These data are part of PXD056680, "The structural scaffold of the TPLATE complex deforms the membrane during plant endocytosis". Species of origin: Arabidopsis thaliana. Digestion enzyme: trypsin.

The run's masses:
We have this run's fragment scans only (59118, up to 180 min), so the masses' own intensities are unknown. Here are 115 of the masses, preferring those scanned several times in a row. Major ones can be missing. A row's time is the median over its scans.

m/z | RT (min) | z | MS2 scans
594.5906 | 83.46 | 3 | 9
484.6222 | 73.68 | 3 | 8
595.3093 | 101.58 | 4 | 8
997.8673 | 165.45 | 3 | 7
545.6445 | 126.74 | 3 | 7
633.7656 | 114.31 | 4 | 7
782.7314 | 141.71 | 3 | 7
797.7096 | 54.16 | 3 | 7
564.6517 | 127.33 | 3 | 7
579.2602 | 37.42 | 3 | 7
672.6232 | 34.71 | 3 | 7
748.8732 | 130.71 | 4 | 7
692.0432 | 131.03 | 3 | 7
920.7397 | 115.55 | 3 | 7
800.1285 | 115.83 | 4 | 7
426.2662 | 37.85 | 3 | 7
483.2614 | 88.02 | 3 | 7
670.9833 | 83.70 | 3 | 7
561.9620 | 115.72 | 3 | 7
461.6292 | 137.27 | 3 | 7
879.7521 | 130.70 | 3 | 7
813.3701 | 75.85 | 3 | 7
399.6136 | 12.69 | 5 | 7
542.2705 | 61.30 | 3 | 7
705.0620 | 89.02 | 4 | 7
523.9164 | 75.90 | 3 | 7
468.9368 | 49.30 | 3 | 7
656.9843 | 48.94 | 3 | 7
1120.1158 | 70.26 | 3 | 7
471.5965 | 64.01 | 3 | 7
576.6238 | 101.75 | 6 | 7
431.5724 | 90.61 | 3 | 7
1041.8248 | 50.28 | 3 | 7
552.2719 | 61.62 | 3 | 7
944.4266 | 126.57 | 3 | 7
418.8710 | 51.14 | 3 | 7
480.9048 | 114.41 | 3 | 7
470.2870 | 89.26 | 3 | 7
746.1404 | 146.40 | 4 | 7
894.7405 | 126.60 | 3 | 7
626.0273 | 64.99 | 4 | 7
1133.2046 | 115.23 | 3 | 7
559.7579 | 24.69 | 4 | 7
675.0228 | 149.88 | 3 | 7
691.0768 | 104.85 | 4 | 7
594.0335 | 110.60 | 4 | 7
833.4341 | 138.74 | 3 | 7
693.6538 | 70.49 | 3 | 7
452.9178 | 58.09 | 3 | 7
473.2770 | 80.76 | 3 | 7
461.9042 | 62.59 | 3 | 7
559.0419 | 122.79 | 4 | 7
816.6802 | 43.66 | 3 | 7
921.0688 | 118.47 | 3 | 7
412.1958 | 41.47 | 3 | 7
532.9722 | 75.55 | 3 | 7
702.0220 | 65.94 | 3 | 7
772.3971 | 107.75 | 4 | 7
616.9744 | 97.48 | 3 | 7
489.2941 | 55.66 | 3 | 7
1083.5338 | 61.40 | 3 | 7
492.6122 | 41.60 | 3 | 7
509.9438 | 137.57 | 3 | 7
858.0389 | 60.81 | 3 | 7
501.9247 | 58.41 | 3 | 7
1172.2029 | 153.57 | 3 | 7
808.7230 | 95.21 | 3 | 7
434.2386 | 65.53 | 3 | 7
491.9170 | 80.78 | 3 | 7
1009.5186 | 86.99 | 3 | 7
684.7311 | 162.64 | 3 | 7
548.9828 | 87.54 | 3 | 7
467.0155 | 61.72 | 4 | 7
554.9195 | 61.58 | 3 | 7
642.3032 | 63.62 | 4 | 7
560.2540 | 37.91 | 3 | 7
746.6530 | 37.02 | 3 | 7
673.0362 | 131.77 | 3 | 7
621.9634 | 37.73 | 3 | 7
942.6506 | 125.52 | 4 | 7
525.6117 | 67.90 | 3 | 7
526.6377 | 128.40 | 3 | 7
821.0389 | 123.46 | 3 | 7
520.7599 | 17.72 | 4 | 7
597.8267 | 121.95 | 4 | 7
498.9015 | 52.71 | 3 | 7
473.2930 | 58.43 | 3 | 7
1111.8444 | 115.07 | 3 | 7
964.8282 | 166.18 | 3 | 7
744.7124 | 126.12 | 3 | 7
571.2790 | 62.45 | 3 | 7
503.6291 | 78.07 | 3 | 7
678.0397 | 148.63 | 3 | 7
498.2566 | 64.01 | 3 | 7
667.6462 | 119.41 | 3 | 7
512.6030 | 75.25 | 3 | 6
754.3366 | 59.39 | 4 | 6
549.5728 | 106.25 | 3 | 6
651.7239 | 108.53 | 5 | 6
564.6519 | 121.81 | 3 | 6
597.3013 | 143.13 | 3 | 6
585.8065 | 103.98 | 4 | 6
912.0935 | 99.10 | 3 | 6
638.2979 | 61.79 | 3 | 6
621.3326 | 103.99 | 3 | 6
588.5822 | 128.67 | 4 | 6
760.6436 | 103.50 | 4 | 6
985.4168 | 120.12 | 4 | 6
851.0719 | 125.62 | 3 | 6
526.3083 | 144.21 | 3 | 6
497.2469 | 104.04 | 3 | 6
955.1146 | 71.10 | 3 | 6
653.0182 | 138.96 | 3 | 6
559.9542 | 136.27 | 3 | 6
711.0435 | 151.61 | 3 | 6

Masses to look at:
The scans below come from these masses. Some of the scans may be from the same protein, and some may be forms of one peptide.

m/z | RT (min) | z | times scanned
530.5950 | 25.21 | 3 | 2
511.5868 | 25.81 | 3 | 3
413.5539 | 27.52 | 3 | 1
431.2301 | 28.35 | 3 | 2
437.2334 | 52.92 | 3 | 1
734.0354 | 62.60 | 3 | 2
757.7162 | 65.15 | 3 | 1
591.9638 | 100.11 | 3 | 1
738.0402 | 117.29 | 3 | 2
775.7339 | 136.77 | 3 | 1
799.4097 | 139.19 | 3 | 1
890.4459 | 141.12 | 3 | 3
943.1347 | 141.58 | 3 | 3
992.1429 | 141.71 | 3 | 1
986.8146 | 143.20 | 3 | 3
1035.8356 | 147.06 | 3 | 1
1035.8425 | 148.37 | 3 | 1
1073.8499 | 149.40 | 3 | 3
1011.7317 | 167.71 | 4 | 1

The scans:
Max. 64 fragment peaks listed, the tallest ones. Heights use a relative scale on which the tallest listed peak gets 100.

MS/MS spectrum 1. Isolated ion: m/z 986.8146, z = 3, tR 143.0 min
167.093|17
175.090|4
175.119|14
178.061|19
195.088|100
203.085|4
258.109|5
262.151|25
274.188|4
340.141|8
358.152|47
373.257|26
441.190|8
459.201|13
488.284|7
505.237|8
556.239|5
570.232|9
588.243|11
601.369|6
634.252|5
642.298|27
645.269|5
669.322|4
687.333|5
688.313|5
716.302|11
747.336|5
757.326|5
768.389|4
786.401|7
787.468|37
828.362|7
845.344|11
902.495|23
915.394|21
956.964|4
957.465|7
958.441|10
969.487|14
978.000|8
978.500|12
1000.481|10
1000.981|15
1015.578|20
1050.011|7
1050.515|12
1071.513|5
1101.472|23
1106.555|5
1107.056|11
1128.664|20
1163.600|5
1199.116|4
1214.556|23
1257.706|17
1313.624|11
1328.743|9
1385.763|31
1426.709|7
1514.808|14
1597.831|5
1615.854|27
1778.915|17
Proposed peptide: MASSGEALLVSGGSDGLLVLWSADHGADSR
Match confidence: near certain
Peak labels: 642.30 y6; 262.15 y2; 1214.56 y11; 1101.47 y10; 915.39 y9; 1000.98 y20(2+) M+1; 175.12 y1; 1050.52 y21(2+) M+1; 1313.62 y12; 1107.06 y22(2+) M+1; 1000.48 y20(2+); 505.24 y5; 1050.01 y21(2+); 1426.71 y13; 828.36 y8; 957.47 y19(2+) M+1; 747.34 b8; 634.25 b7; 1106.56 y22(2+); 258.11 GEA internal; 757.33 y7; 203.09 b2; 956.96 y19(2+); 175.09 a2

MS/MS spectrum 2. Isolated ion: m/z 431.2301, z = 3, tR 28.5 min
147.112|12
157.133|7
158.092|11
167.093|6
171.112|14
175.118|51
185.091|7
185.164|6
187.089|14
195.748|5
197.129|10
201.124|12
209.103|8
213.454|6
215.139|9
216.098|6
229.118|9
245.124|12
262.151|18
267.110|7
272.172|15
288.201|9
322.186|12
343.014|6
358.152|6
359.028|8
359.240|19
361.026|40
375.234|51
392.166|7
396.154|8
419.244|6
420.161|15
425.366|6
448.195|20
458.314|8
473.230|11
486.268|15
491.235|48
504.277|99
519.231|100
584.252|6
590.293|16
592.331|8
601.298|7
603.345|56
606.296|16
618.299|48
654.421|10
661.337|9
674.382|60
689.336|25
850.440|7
Proposed peptide: AHD[-18.0106]GGVVAVELSR
Match confidence: very likely
Peak labels: 519.23 b6; 504.28 y4; 674.38 y6; 603.35 y5; 175.12 y1; 375.23 y3; 618.30 b7; 491.24 a6; 689.34 b8; 262.15 y2; 486.27 y4-H2O; 420.16 b5; 171.11 VA internal; 201.12 LS internal; 245.12 y2-NH3; 158.09 y1-NH3; 661.34 a8; 229.12 VE internal; 209.10 b2; 392.17 a5

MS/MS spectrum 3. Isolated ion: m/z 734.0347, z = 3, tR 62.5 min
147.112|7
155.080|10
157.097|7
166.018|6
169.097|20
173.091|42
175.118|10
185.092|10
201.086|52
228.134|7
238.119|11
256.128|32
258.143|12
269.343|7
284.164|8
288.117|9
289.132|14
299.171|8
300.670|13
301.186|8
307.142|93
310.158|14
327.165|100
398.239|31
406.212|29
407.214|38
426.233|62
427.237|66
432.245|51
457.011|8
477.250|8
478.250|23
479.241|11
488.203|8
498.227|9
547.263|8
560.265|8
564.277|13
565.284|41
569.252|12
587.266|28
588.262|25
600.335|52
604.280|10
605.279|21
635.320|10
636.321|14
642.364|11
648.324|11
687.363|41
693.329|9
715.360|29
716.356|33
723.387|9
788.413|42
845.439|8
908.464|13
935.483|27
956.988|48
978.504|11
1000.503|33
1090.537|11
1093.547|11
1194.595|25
Proposed peptide: AESPSAVNHLTSAFTSPAPSTK
Match confidence: near certain
Peak labels: 201.09 b2; 600.34 y6; 432.25 y4; 956.99 y19(2+); 173.09 a2; 788.41 y8; 687.36 y7; 1000.50 y20(2+); 256.13 PSA internal; 935.48 y9; 908.46 y18(2+); 300.67 y6(2+); 258.14 SAV internal; 238.12 PSA-H2O internal; 1093.55 y11; 288.12 b3; 147.11 y1

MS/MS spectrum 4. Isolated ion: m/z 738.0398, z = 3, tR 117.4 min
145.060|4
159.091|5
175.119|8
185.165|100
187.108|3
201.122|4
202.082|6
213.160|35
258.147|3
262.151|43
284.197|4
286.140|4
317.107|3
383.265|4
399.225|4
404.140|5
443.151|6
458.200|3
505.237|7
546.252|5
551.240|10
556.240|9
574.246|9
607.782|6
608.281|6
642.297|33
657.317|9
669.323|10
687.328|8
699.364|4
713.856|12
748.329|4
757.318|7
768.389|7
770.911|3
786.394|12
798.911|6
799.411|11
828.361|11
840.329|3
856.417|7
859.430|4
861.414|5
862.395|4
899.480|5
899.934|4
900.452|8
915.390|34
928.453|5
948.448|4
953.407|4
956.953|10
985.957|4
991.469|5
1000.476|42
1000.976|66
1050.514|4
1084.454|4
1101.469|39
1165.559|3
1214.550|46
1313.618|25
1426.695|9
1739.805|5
Compared with scan 1, this peptide measures about 746.32 Da lighter. Recurring here: scan 1's y8, y9, y10, y11, y12, y13, y19(2+) and y20(2+).
Proposed peptide: LVSGGSDGLLVLWSADHGADSR
Match confidence: near certain
Peak labels: 185.17 a2; 1000.98 y20(2+) M+1; 1214.55 y11; 262.15 y2; 1000.48 y20(2+); 1101.47 y10; 213.16 b2; 915.39 y9; 642.30 y6; 1313.62 y12; 713.86 y13(2+); 786.39 b9; 828.36 y8; 799.41 y15(2+) M+1; 551.24 y10(2+); 956.95 y19(2+); 1426.70 y13; 657.32 y12(2+); 175.12 y1; 505.24 y5; 768.39 b9-H2O; 757.32 y7; 856.42 y16(2+); 608.28 y11(2+) M+1; 607.78 y11(2+); 798.91 y15(2+); 202.08 SGG internal; 991.47 y20-H2O(2+); 928.45 y18(2+); 899.48 b10; 159.09 immonium W; 399.23 DGLL internal; 284.20 GLL internal; 1084.45 y10-NH3; 948.45 y19-NH3(2+); 286.14 DGL internal; 145.06 SG internal; 383.27 GLLV internal; 899.93 y17(2+); 187.11 VS internal; 458.20 y9(2+); 317.11 GGSD internal

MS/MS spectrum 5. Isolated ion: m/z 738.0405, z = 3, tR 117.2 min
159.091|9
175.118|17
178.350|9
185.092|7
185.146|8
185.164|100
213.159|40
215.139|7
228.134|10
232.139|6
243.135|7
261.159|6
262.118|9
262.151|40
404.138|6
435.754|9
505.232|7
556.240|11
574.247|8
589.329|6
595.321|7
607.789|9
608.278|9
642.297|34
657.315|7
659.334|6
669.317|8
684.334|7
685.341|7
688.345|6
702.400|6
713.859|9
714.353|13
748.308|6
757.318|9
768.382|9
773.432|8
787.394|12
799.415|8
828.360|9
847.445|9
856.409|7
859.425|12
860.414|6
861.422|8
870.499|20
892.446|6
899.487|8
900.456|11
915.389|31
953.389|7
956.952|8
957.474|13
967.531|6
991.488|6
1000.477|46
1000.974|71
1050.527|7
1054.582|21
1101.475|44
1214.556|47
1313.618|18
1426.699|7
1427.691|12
Same precursor as scan 4 and at about the same time. Shared peaks include scan 4's y11(2+), y12, y12(2+), y13, y13(2+), y16(2+), y19(2+) and y20(2+).
Proposed peptide: LVSGGSDGLLVLWSADHGADSR
Match confidence: near certain
Peak labels: 185.16 a2; 1000.97 y20(2+) M+1; 1214.56 y11; 1000.48 y20(2+); 1101.48 y10; 213.16 b2; 262.15 y2; 642.30 y6; 915.39 y9; 1313.62 y12; 175.12 y1; 713.86 y13(2+); 768.38 b9-H2O; 159.09 immonium W; 607.79 y11(2+); 757.32 y7; 828.36 y8; 899.49 b10; 956.95 y19(2+); 657.32 y12(2+); 505.23 y5; 1426.70 y13; 856.41 y16(2+); 991.49 y20-H2O(2+)

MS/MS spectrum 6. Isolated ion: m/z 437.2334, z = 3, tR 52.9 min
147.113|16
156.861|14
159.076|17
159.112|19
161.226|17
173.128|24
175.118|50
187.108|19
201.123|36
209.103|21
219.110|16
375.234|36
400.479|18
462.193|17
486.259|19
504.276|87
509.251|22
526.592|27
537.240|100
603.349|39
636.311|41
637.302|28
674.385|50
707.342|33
Against scan 2, this peptide measures about 18.01 Da heavier. The peaks in common include scan 2's b2, y1, y3, y4, y5 and y6. Moved by the same mass: that scan's b6 to 537.24, b7 to 636.31, b8 to 707.34.
Proposed peptide: AHDGGVVAVELSR
Match confidence: near certain
Peak labels: 537.24 b6; 504.28 y4; 674.39 y6; 175.12 y1; 636.31 b7; 603.35 y5; 201.12 LS internal; 375.23 y3; 707.34 b8; 173.13 LS-CO internal; 209.10 b2; 486.26 y4-H2O

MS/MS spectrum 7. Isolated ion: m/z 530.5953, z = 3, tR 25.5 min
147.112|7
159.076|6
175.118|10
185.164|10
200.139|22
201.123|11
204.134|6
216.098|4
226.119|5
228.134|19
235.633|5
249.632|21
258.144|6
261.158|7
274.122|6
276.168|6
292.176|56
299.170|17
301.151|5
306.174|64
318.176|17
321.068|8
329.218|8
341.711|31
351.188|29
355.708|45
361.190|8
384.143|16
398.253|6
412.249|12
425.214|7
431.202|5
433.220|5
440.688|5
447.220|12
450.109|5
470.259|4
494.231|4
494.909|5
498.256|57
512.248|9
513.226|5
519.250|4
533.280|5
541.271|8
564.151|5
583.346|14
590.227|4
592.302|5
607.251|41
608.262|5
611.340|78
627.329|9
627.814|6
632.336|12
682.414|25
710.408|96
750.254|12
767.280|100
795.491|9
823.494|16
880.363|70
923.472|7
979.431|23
Proposed peptide: GRHFLVIC[+57.0215]C[+57.0215]ENK[+57.0215]
Match confidence: toss-up
Runners-up: GRHFLVIC[+57.0215]C[+57.0215]E[+57.0215]NK (long shot)
The doubt is over which residue is modified.
Peak labels (first sequence): 767.28 y5; 710.41 b6; 611.34 b5; 880.36 y6; 306.17 b5(2+); 498.26 b4; 355.71 b6(2+); 607.25 y4; 351.19 b3; 682.41 a6; 979.43 y7; 249.63 b4(2+); 318.18 y2; 384.14 y5(2+); 823.49 b7; 583.35 a5; 750.25 y5-NH3; 412.25 b7(2+); 447.22 y3; 321.07 C[+57.0215]C[+57.0215] internal; 261.16 FL internal; 204.13 y1; 274.12 IC[+57.0215] internal; 301.15 y2-NH3; 440.69 y6(2+); 564.15 C[+57.0215]C[+57.0215]EN internal; 450.11 C[+57.0215]C[+57.0215]E internal; 590.23 y4-NH3; 470.26 a4

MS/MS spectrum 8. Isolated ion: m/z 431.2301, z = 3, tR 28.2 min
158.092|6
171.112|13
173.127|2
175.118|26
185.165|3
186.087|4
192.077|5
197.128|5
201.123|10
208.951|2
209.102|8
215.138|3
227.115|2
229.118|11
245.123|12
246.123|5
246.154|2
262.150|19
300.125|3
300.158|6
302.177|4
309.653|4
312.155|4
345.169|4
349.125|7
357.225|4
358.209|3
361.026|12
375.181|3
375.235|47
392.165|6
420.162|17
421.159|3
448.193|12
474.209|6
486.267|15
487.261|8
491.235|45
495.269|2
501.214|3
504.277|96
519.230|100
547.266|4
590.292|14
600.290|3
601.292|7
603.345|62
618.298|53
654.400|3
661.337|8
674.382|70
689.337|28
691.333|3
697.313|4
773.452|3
The same precursor as scan 2 and at about the same time. The peaks in common include that scan's b7, b8, y1, y2, y3, y4, y5 and y6.
Proposed peptide: AHD[-18.0106]GGVVAVELSR
Match confidence: very likely
Peak labels: 519.23 b6; 504.28 y4; 674.38 y6; 603.35 y5; 618.30 b7; 375.24 y3; 491.24 a6; 689.34 b8; 175.12 y1; 262.15 y2; 420.16 b5; 486.27 y4-H2O; 171.11 VA internal; 245.12 y2-NH3; 229.12 VE internal; 201.12 LS internal; 209.10 b2; 661.34 a8; 349.13 HD[-18.0106]GG internal; 392.17 a5; 158.09 y1-NH3; 302.18 y5(2+); 357.23 y3-H2O; 309.65 b7(2+); 345.17 b8(2+); 600.29 b7-H2O; 773.45 y7; 358.21 y3-NH3; 173.13 LS-CO internal

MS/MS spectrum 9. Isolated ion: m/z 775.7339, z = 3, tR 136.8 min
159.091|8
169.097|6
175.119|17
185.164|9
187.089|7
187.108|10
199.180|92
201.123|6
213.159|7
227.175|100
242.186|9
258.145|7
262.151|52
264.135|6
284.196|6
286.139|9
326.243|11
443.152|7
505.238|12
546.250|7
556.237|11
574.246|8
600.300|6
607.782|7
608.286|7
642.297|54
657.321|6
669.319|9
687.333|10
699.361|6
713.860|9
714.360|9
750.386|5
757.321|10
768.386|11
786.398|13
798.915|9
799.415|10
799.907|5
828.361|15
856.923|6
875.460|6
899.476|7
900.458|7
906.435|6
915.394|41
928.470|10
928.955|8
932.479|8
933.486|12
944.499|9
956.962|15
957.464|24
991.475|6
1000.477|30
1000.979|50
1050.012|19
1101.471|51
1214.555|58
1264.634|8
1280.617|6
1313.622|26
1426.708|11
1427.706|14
Compared with scan 5, the neutral mass is about 113.08 Da heavier. The peaks in common include scan 5's y11, y11(2+), y12, y12(2+), y13, y13(2+), y19(2+) and y20(2+). Shifted by that mass: scan 5's b2 to 326.24 (b3 here).
Proposed peptide: LLVSGGSDGLLVLWSADHGADSR
Match confidence: near certain
Peak labels: 227.18 b2; 199.18 a2; 1214.56 y11; 642.30 y6; 262.15 y2; 1101.47 y10; 1000.98 y20(2+) M+1; 915.39 y9; 1000.48 y20(2+); 1313.62 y12; 957.46 y19(2+) M+1; 1050.01 y21(2+); 175.12 y1; 828.36 y8; 956.96 y19(2+); 1427.71 y13 M+1; 786.40 b9; 505.24 y5; 326.24 b3; 1426.71 y13; 768.39 b9-H2O; 757.32 y7; 799.42 y15(2+) M+1; 187.11 VS internal; 714.36 y13(2+) M+1; 185.16 LV-CO internal; 798.92 y15(2+); 713.86 y13(2+); 286.14 DGL internal; 159.09 immonium W; 608.29 y11(2+) M+1; 607.78 y11(2+); 899.48 b10; 213.16 LV internal; 169.10 VS-H2O internal; 284.20 GLL internal; 657.32 y12(2+); 991.48 y20-H2O(2+)

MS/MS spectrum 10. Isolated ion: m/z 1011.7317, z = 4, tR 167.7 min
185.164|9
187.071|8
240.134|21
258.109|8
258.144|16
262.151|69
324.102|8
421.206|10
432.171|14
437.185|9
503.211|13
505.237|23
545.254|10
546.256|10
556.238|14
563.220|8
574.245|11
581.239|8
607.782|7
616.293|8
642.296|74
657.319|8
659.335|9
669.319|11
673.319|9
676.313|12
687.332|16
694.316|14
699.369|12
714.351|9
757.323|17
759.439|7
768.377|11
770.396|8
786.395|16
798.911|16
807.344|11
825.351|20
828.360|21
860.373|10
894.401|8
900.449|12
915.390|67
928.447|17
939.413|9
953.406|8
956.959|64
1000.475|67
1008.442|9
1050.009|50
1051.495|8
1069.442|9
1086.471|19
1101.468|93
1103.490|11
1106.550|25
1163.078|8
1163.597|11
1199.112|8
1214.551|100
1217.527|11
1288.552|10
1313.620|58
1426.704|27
Relative to scan 1, the neutral mass is about 1085.48 Da heavier. Shared peaks include that scan's y10, y11, y12, y13, y19(2+), y20(2+), y21(2+) and y22(2+). Shifted by that mass: that scan's b2 to 1288.55 (b11 here).
Proposed peptide: GSIYC[+57.0215]LMNFMASSGEALLVSGGSDGLLVLWSADHGADSR
Match confidence: near certain
Peak labels: 1214.55 y11; 1101.47 y10; 642.30 y6; 262.15 y2; 915.39 y9; 1000.48 y20(2+); 956.96 y19(2+); 1313.62 y12; 1050.01 y21(2+); 1426.70 y13; 1106.55 y22(2+); 505.24 y5; 828.36 y8; 240.13 b3-H2O; 825.35 b7; 1086.47 b9; 928.45 y18(2+); 757.32 y7; 258.14 b3; 798.91 y15(2+); 694.32 b6; 676.31 b6-H2O; 1217.53 b10; 807.34 b7-H2O; 421.21 b4; 1288.55 b11; 1069.44 b9-NH3; 939.41 b8; 437.19 IYC[+57.0215] internal; 657.32 y12(2+); 258.11 GEA internal; 187.07 GE internal; 581.24 b5; 1163.08 y23(2+); 563.22 b5-H2O; 770.40 y14(2+); 324.10 YC[+57.0215] internal; 607.78 y11(2+)

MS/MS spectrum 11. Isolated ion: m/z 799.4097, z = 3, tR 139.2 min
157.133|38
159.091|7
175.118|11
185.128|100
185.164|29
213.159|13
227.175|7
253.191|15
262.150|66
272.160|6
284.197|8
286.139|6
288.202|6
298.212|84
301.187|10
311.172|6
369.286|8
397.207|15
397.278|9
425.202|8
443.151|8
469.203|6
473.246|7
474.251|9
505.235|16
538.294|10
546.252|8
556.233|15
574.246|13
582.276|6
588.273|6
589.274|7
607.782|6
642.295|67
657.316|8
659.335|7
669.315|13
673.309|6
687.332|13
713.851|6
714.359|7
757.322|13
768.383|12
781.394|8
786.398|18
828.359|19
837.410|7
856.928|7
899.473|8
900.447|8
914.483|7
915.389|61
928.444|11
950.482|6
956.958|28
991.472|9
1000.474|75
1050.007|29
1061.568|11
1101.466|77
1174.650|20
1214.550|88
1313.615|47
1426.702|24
Compared with scan 9, the neutral mass is about 71.03 Da heavier. Shared peaks include that scan's y11(2+), y12, y12(2+), y13, y13(2+), y19(2+), y20(2+) and y21(2+). Moved by the same mass: that scan's b3 to 397.28 (b4 here).
Proposed peptide: ALLVSGGSDGLLVLWSADHGADSR
Match confidence: near certain
Peak labels: 185.13 b2; 1214.55 y11; 298.21 b3; 1101.47 y10; 1000.47 y20(2+); 642.30 y6; 262.15 y2; 915.39 y9; 1313.62 y12; 157.13 a2; 1050.01 y21(2+); 185.16 LV-CO internal; 956.96 y19(2+); 1426.70 y13; 828.36 y8; 505.24 y5; 757.32 y7; 213.16 LV internal; 175.12 y1; 928.44 y18(2+); 991.47 y20-H2O(2+); 397.28 b4; 657.32 y12(2+); 284.20 GLL internal; 369.29 a4; 159.09 immonium W; 227.18 LL internal; 714.36 y13(2+) M+1; 607.78 y11(2+); 286.14 DGL internal; 713.85 y13(2+)

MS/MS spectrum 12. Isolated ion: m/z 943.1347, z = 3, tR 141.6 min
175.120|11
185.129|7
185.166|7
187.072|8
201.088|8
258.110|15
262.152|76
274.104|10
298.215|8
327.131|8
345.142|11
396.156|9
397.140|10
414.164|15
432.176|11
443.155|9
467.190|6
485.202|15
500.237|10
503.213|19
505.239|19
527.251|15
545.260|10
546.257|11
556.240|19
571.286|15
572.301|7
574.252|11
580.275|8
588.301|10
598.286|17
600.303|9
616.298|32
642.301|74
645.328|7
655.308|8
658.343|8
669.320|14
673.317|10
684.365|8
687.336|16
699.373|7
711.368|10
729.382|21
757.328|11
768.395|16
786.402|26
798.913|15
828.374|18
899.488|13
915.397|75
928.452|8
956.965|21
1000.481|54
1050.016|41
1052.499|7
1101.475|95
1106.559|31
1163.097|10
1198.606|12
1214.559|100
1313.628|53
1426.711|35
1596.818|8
Against scan 1, the neutral mass is about 131.04 Da lighter. The peaks in common include that scan's y10, y11, y12, y13, y19(2+), y20(2+), y21(2+) and y22(2+). Moved by the same mass: that scan's b7 to 503.21 (b6 here), b8 to 616.30 (b7 here).
Proposed peptide: ASSGEALLVSGGSDGLLVLWSADHGADSR
Match confidence: near certain
Peak labels: 1214.56 y11; 1101.48 y10; 262.15 y2; 915.40 y9; 642.30 y6; 1000.48 y20(2+); 1313.63 y12; 1050.02 y21(2+); 1426.71 y13; 616.30 b7; 1106.56 y22(2+); 956.97 y19(2+); 729.38 b8; 503.21 b6; 505.24 y5; 598.29 b7-H2O; 798.91 y15(2+); 414.16 b5-H2O; 258.11 GEA internal; 485.20 b6-H2O; 432.18 b5; 757.33 y7; 175.12 y1; 345.14 SGEA internal; 1163.10 y23(2+); 711.37 b8-H2O; 274.10 SGE internal; 588.30 a7; 201.09 EA internal; 298.22 ALL internal; 1596.82 y15; 187.07 GE internal; 928.45 y18(2+); 185.13 AL internal

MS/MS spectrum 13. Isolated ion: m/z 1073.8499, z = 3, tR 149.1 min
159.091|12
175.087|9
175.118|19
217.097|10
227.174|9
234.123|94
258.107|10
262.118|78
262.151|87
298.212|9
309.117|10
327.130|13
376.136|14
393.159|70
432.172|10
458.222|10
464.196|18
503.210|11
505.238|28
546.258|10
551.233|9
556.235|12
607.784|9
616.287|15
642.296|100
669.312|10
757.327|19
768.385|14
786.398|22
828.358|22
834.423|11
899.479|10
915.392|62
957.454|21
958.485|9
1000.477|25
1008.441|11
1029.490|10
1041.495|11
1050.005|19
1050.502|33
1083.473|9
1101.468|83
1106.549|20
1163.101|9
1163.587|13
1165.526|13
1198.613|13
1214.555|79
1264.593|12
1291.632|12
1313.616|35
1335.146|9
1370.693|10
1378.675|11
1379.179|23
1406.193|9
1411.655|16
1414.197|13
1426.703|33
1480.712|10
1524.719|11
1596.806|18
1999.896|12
Against scan 1, the neutral mass is about 261.11 Da heavier. Shared peaks include scan 1's y9, y10, y11, y12, y13, y20(2+), y21(2+) and y22(2+). Shifted by that mass: scan 1's b2 to 464.20 (b4 here), b8 to 1008.44 (b10 here).
Proposed peptide: NFMASSGEALLVSGGSDGLLVLWSADHGADSR
Match confidence: near certain
Peak labels: 642.30 y6; 234.12 a2; 262.15 y2; 1101.47 y10; 1214.56 y11; 262.12 b2; 393.16 b3; 915.39 y9; 1313.62 y12; 1426.70 y13; 1050.50 y21(2+) M+1; 505.24 y5; 1000.48 y20(2+); 1379.18 y28(2+) M+1; 828.36 y8; 1106.55 y22(2+); 1050.01 y21(2+); 757.33 y7; 175.12 y1; 464.20 b4; 1596.81 y15; 376.14 b3-NH3; 1414.20 y29(2+); 1198.61 y24(2+); 1291.63 y26(2+); 159.09 immonium W; 1378.68 y28(2+); 1008.44 b10; 1041.50 y21-NH3(2+); 258.11 GEA internal; 1083.47 y10-H2O; 1335.15 y27(2+); 227.17 LL internal; 298.21 ALL internal; 607.78 y11(2+); 1163.10 y23(2+); 551.23 b5

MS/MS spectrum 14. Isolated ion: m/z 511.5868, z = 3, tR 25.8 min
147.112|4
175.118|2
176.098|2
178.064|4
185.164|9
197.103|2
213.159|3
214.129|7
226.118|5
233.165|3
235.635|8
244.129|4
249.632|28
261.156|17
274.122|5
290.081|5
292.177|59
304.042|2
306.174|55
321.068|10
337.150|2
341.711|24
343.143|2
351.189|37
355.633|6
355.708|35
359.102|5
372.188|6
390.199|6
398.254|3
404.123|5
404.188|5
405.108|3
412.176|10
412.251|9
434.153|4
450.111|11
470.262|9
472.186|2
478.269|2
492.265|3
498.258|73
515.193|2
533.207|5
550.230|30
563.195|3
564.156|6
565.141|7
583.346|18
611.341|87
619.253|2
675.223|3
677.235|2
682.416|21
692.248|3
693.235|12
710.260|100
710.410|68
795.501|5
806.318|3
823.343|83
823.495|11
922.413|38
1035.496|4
Proposed peptide: GRHFLVIC[+57.0215]C[+57.0215]ENK
Match confidence: near certain
Peak labels: 710.26 y5; 611.34 b5; 823.34 y6; 498.26 b4; 710.41 b6; 306.17 b5(2+); 922.41 y7; 351.19 b3; 355.71 b6(2+); 550.23 y4; 249.63 b4(2+); 682.42 a6; 583.35 a5; 261.16 y2; 693.24 y5-NH3; 823.50 b7; 450.11 C[+57.0215]C[+57.0215]E internal; 412.18 y6(2+); 321.07 C[+57.0215]C[+57.0215] internal; 185.16 LV-CO internal; 470.26 a4; 412.25 b7(2+); 214.13 b2; 355.63 y5(2+); 390.20 y3; 372.19 y3-H2O; 564.16 C[+57.0215]C[+57.0215]EN internal; 274.12 IC[+57.0215] internal; 290.08 C[+57.0215]E internal; 533.21 y4-NH3; 795.50 a7; 404.12 C[+57.0215]EN internal; 147.11 y1; 1035.50 y8; 434.15 IC[+57.0215]C[+57.0215] internal; 244.13 y2-NH3; 692.25 y5-H2O; 492.27 b8(2+); 806.32 y6-NH3; 213.16 LV internal; 563.20 IC[+57.0215]C[+57.0215]E internal; 176.10 b3(2+); 197.10 b2-NH3

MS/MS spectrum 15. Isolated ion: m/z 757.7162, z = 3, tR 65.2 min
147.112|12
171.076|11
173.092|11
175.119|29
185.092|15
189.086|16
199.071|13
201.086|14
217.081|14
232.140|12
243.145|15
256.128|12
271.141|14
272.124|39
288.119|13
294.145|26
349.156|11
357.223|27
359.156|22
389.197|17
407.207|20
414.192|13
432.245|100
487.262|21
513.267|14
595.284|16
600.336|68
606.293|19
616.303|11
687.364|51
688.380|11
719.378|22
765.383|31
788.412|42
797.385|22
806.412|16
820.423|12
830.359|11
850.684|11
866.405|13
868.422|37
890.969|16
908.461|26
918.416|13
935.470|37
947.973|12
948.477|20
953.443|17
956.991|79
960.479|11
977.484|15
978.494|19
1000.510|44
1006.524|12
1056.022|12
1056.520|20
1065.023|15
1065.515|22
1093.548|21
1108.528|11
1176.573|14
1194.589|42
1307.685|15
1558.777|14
Against scan 3, the neutral mass is about 71.04 Da heavier. The peaks in common include that scan's y6, y7, y8, y9, y11, y18(2+), y19(2+) and y20(2+). Shifted by that mass: scan 3's b2 to 272.12 (b3 here), b3 to 359.16 (b4 here).
Proposed peptide: AAESPSAVNHLTSAFTSPAPSTK
Match confidence: near certain
Peak labels: 432.25 y4; 956.99 y19(2+); 600.34 y6; 687.36 y7; 1000.51 y20(2+); 788.41 y8; 1194.59 y12; 272.12 b3; 935.47 y9; 908.46 y18(2+); 1065.52 y21(2+) M+1; 359.16 b4; 1093.55 y11; 1056.52 y21-NH3(2+); 948.48 y19-NH3(2+); 606.29 PSAVNH internal; 189.09 TS internal; 1065.02 y21(2+); 1307.69 y13; 185.09 SP internal; 1558.78 y15; 1176.57 y12-H2O; 201.09 AE internal; 217.08 ES internal; 288.12 AES internal; 199.07 ES-H2O internal; 820.42 y16-H2O(2+); 1006.52 y10; 256.13 PSA internal; 947.97 y19-H2O(2+); 147.11 y1; 1056.02 y21-H2O(2+); 171.08 TS-H2O internal; 173.09 AE-CO internal

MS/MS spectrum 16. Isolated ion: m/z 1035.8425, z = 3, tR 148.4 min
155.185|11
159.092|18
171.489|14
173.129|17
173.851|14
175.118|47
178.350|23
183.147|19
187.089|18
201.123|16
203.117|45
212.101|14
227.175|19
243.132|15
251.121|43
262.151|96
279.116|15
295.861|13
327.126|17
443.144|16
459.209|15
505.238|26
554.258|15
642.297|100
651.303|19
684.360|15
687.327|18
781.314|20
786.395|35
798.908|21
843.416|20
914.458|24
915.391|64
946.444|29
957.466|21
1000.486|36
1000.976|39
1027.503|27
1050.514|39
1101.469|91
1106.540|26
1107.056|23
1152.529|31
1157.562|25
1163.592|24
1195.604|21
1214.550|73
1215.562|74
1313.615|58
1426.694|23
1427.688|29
Against scan 13, this peptide measures about 114.02 Da lighter. Recurring here: that scan's y5, y6, y9, y10, y11, y12, y13 and y20(2+).
Proposed peptide: FMASSGEALLVSGGSDGLLVLWSADHGADSR
Match confidence: very likely
Peak labels: 642.30 y6; 262.15 y2; 1101.47 y10; 1215.56 y11 M+1; 1214.55 y11; 915.39 y9; 1313.62 y12; 175.12 y1; 251.12 a2; 1000.49 y20(2+); 1427.69 y13 M+1; 1106.54 b11; 505.24 y5; 1426.69 y13; 798.91 y15(2+); 781.31 b8; 227.18 LL internal; 159.09 immonium W; 279.12 b2

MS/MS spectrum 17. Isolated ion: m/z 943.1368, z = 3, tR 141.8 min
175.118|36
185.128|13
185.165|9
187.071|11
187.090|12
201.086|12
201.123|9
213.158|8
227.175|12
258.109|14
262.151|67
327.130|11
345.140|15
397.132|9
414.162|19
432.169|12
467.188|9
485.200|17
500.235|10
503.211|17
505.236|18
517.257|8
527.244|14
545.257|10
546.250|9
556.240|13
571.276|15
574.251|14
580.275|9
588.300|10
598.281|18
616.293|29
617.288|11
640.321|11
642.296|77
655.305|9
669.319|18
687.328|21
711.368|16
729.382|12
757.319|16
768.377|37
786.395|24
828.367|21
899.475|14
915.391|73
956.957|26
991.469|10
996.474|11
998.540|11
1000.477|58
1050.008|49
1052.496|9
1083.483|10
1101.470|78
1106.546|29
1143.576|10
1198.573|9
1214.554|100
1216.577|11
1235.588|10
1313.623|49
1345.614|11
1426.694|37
The same precursor as scan 12 and at about the same time. Shared peaks include scan 12's y10, y11, y12, y13, y19(2+), y20(2+), y21(2+) and y22(2+).
Proposed peptide: ASSGEALLVSGGSDGLLVLWSADHGADSR
Match confidence: near certain
Peak labels: 1214.55 y11; 1101.47 y10; 642.30 y6; 915.39 y9; 262.15 y2; 1000.48 y20(2+); 1050.01 y21(2+); 1313.62 y12; 1426.69 y13; 175.12 y1; 1106.55 y22(2+); 616.29 b7; 956.96 y19(2+); 828.37 y8; 414.16 b5-H2O; 505.24 y5; 598.28 b7-H2O; 503.21 b6; 485.20 b6-H2O; 757.32 y7; 711.37 b8-H2O; 345.14 SGEA internal; 258.11 GEA internal; 185.13 AL internal; 432.17 b5; 201.09 EA internal; 729.38 b8; 227.18 LL internal; 187.07 GE internal; 588.30 a7; 991.47 y20-H2O(2+); 185.17 LV-CO internal; 213.16 LV internal

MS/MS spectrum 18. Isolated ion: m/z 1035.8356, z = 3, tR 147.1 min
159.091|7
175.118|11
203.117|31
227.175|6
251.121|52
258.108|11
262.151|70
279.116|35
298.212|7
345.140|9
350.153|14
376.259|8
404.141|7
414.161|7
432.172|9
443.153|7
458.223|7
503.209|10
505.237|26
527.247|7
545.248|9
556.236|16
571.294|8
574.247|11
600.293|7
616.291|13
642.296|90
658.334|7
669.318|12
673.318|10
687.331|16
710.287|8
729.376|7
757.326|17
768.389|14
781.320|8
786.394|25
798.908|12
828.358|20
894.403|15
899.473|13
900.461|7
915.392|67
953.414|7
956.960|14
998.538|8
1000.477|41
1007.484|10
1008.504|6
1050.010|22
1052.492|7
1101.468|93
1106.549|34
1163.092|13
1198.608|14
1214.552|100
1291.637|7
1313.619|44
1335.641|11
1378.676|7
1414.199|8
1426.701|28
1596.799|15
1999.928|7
Same precursor as scan 16. The peaks in common include scan 16's y6, y9, y10, y11, y12, y13, y15(2+) and y20(2+).
Proposed peptide: FMASSGEALLVSGGSDGLLVLWSADHGADSR
Match confidence: near certain
Peak labels: 1214.55 y11; 1101.47 y10; 642.30 y6; 262.15 y2; 915.39 y9; 251.12 a2; 1313.62 y12; 1000.48 y20(2+); 279.12 b2; 1106.55 b11; 1426.70 y13; 505.24 y5; 1050.01 y21(2+); 828.36 y8; 757.33 y7; 1596.80 y15; 894.40 b9; 956.96 y19(2+); 350.15 b3; 1198.61 y24(2+); 1163.09 y23(2+); 798.91 y15(2+); 258.11 GEA internal; 175.12 y1; 1007.48 b10; 345.14 SGEA internal; 781.32 b8; 710.29 b7; 1414.20 y29(2+); 1999.93 y20; 1291.64 y26(2+); 1378.68 y28(2+); 298.21 ALL internal; 159.09 immonium W; 227.18 LL internal

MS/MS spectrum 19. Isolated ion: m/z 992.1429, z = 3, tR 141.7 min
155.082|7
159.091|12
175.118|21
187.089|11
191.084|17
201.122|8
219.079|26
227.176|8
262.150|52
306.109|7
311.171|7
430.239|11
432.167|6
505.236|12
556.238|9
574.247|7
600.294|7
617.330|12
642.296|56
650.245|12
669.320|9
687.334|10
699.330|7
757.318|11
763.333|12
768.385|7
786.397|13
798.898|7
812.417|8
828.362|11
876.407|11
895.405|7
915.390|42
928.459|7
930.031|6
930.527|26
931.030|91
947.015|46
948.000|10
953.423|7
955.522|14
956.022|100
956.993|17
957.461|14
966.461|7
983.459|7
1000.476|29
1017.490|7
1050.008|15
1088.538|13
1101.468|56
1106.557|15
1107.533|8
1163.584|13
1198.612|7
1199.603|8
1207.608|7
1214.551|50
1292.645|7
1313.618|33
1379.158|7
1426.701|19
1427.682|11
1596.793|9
Compared with scan 1, the neutral mass is about 15.98 Da heavier. Shared peaks include scan 1's y9, y10, y11, y12, y13, y20(2+), y21(2+) and y22(2+). Shifted by that mass: that scan's b7 to 650.25, b8 to 763.33.
Proposed peptide: M[+15.9949]ASSGEALLVSGGSDGLLVLWSADHGADSR
Match confidence: near certain
Peak labels: 642.30 y6; 1101.47 y10; 262.15 y2; 1214.55 y11; 915.39 y9; 1313.62 y12; 1000.48 y20(2+); 219.08 b2; 175.12 y1; 1426.70 y13; 191.08 a2; 1106.56 y22(2+); 1050.01 y21(2+); 957.46 b10-H2O; 159.09 immonium W; 505.24 y5; 763.33 b8; 650.25 b7; 757.32 y7; 876.41 b9; 828.36 y8; 1596.79 y15; 227.18 LL internal; 812.42 b9-CH4SO; 306.11 b3; 699.33 b8-CH4SO; 1198.61 y24(2+); 155.08 b2-CH4SO; 798.90 y15(2+); 928.46 y18(2+)

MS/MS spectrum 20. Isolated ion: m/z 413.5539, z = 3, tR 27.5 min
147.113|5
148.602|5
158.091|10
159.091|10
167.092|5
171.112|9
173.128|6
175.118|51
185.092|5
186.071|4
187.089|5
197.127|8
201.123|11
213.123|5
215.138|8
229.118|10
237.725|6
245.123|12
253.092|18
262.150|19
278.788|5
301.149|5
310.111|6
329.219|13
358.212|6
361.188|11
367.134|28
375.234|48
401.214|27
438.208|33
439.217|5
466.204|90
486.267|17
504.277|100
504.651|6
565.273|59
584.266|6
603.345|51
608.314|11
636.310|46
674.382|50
Compared with scan 6, this peptide measures about 71.04 Da lighter. The peaks in common include that scan's y1, y3, y4, y5 and y6. Moved by the same mass: that scan's b6 to 466.20 (b5 here), b7 to 565.27 (b6 here), b8 to 636.31 (b7 here).
Proposed peptide: HDGGVVAVELSR
Match confidence: near certain
Peak labels: 504.28 y4; 466.20 b5; 565.27 b6; 603.35 y5; 175.12 y1; 674.38 y6; 375.23 y3; 636.31 b7; 438.21 a5; 367.13 b4; 262.15 y2; 253.09 b2; 486.27 y4-H2O; 245.12 y2-NH3; 608.31 a7; 201.12 LS internal; 158.09 y1-NH3; 229.12 VE internal; 171.11 VA internal; 310.11 b3; 358.21 y3-NH3; 173.13 LS-CO internal

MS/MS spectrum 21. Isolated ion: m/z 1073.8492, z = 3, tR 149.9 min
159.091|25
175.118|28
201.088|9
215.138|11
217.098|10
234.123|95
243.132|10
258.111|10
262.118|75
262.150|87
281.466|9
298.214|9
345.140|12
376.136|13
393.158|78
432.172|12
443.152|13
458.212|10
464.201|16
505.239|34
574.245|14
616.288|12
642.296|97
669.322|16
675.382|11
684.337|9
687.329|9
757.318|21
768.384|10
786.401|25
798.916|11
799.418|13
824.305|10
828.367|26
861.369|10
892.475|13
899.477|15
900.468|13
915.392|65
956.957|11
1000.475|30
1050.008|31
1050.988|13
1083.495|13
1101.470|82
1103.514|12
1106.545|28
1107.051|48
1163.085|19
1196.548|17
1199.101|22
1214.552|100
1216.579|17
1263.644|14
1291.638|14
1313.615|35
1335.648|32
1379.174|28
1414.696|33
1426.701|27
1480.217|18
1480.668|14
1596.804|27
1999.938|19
The same precursor as scan 13. The peaks in common include scan 13's y12, y13, y15, y20(2+), y21(2+), y22(2+), y23(2+) and y26(2+).
Proposed peptide: NFMASSGEALLVSGGSDGLLVLWSADHGADSR
Match confidence: near certain
Peak labels: 1214.55 y11; 642.30 y6; 234.12 a2; 262.15 y2; 1101.47 y10; 393.16 b3; 262.12 b2; 915.39 y9; 1107.05 y22(2+) M+1; 1313.62 y12; 505.24 y5; 1050.01 y21(2+); 1000.48 y20(2+); 1106.55 y22(2+); 175.12 y1; 1426.70 y13; 1596.80 y15; 828.37 y8; 159.09 immonium W; 757.32 y7; 1999.94 y20; 1163.09 y23(2+); 1196.55 y11-H2O; 464.20 b4; 1291.64 y26(2+); 376.14 b3-NH3; 799.42 y15(2+) M+1; 1103.51 b11-H2O; 345.14 SGEA internal; 956.96 y19(2+); 798.92 y15(2+); 201.09 EA internal; 298.21 ALL internal

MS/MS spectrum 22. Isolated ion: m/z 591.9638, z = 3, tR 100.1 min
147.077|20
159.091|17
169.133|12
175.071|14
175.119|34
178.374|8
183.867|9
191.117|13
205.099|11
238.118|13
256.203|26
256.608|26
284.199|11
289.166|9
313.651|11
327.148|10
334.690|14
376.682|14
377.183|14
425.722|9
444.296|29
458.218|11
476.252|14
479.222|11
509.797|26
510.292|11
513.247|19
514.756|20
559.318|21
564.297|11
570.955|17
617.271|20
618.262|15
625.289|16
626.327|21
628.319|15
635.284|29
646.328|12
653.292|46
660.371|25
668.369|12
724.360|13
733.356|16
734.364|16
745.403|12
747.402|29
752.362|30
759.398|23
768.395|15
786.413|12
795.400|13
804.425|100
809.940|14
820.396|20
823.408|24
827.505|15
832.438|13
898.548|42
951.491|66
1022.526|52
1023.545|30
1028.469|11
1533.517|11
Proposed peptide: SSGGD[-18.0106]GPLVAFGSTDGVIR
Match confidence: likely
Runners-up: S[-18.0106]SGGDGPLVAFGSTDGVIR (long shot); SS[-18.0106]GGDGPLVAFGSTDGVIR (long shot)
The doubt is over which residue is modified.
Peak labels (first sequence): 804.43 y8; 951.49 y9; 1022.53 y10; 653.29 b8; 175.12 y1; 752.36 b9; 747.40 y7; 444.30 y4; 635.28 b8-H2O; 660.37 y6; 823.41 b10; 559.32 y5; 147.08 a2; 476.25 y9(2+); 175.07 b2; 795.40 a10; 724.36 a9; 786.41 y8-H2O; 205.10 FG internal; 284.20 LVA internal

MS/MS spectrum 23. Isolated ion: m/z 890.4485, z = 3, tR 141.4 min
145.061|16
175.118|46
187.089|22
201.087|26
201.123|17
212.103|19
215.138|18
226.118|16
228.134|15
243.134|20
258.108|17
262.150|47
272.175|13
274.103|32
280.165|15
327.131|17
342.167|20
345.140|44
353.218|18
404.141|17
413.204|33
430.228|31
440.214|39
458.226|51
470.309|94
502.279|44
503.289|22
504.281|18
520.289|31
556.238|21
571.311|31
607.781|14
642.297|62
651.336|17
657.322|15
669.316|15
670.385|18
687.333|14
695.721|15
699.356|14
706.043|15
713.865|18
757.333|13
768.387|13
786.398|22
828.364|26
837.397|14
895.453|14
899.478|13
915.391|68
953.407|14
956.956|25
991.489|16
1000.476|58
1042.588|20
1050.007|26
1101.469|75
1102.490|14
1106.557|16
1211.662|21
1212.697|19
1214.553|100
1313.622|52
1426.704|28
Compared with scan 12, this peptide measures about 158.06 Da lighter. Recurring here: scan 12's y10, y11, y12, y13, y19(2+), y20(2+), y21(2+) and y22(2+). Moved by the same mass: that scan's b8 to 571.31 (b6 here).
Proposed peptide: SGEALLVSGGSDGLLVLWSADHGADSR
Match confidence: near certain
Peak labels: 1214.55 y11; 1101.47 y10; 915.39 y9; 642.30 y6; 1000.48 y20(2+); 1313.62 y12; 458.23 b5; 262.15 y2; 175.12 y1; 345.14 b4; 440.21 b5-H2O; 274.10 b3; 430.23 a5; 571.31 b6; 1426.70 y13; 201.09 EA internal; 1050.01 y21(2+); 828.36 y8; 956.96 y19(2+); 670.39 b7; 713.87 y13(2+); 327.13 b4-H2O; 258.11 GEA internal; 145.06 b2; 1106.56 y22(2+); 657.32 y12(2+); 607.78 y11(2+); 757.33 y7

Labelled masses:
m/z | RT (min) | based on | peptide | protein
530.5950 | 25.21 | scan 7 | GRHFLVIC[+57.0215]C[+57.0215]ENK[+57.0215] (uncertain) | TWD40-2, if the peptide is right
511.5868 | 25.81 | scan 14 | GRHFLVIC[+57.0215]C[+57.0215]ENK | TWD40-2
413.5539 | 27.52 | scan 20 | HDGGVVAVELSR | TWD40-2
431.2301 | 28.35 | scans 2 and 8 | AHD[-18.0106]GGVVAVELSR | TWD40-2
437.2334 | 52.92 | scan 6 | AHDGGVVAVELSR | TWD40-2
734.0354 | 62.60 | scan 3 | AESPSAVNHLTSAFTSPAPSTK | TWD40-2
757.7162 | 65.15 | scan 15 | AAESPSAVNHLTSAFTSPAPSTK | TWD40-2
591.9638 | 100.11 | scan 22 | SSGGD[-18.0106]GPLVAFGSTDGVIR (uncertain) | TWD40-2, if the peptide is right
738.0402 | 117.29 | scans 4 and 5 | LVSGGSDGLLVLWSADHGADSR | TWD40-2
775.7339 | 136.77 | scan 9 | LLVSGGSDGLLVLWSADHGADSR | TWD40-2
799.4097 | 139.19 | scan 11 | ALLVSGGSDGLLVLWSADHGADSR | TWD40-2
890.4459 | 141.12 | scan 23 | SGEALLVSGGSDGLLVLWSADHGADSR | TWD40-2
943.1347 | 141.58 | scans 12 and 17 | ASSGEALLVSGGSDGLLVLWSADHGADSR | TWD40-2
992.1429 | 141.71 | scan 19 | M[+15.9949]ASSGEALLVSGGSDGLLVLWSADHGADSR | TWD40-2
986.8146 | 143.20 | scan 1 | MASSGEALLVSGGSDGLLVLWSADHGADSR | TWD40-2
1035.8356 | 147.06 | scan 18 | FMASSGEALLVSGGSDGLLVLWSADHGADSR | TWD40-2
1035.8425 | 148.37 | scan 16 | FMASSGEALLVSGGSDGLLVLWSADHGADSR | TWD40-2
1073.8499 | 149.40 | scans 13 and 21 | NFMASSGEALLVSGGSDGLLVLWSADHGADSR | TWD40-2
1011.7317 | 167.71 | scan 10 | GSIYC[+57.0215]LMNFMASSGEALLVSGGSDGLLVLWSADHGADSR | TWD40-2

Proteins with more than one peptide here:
- Scans 1, 2, 3, 4, 5, 6, 8, 9, 10, 11, 12, 13, 14, 15, 16, 17, 18, 19, 20, 21 and 23: 14 peptides of Transducin/WD40 repeat-like superfamily protein (TWD40-2, F4KIH8). These scans cover residues 109-143, 213-251 and 261-273 of its 1377 residues. Scans 7 and 22 may belong here too.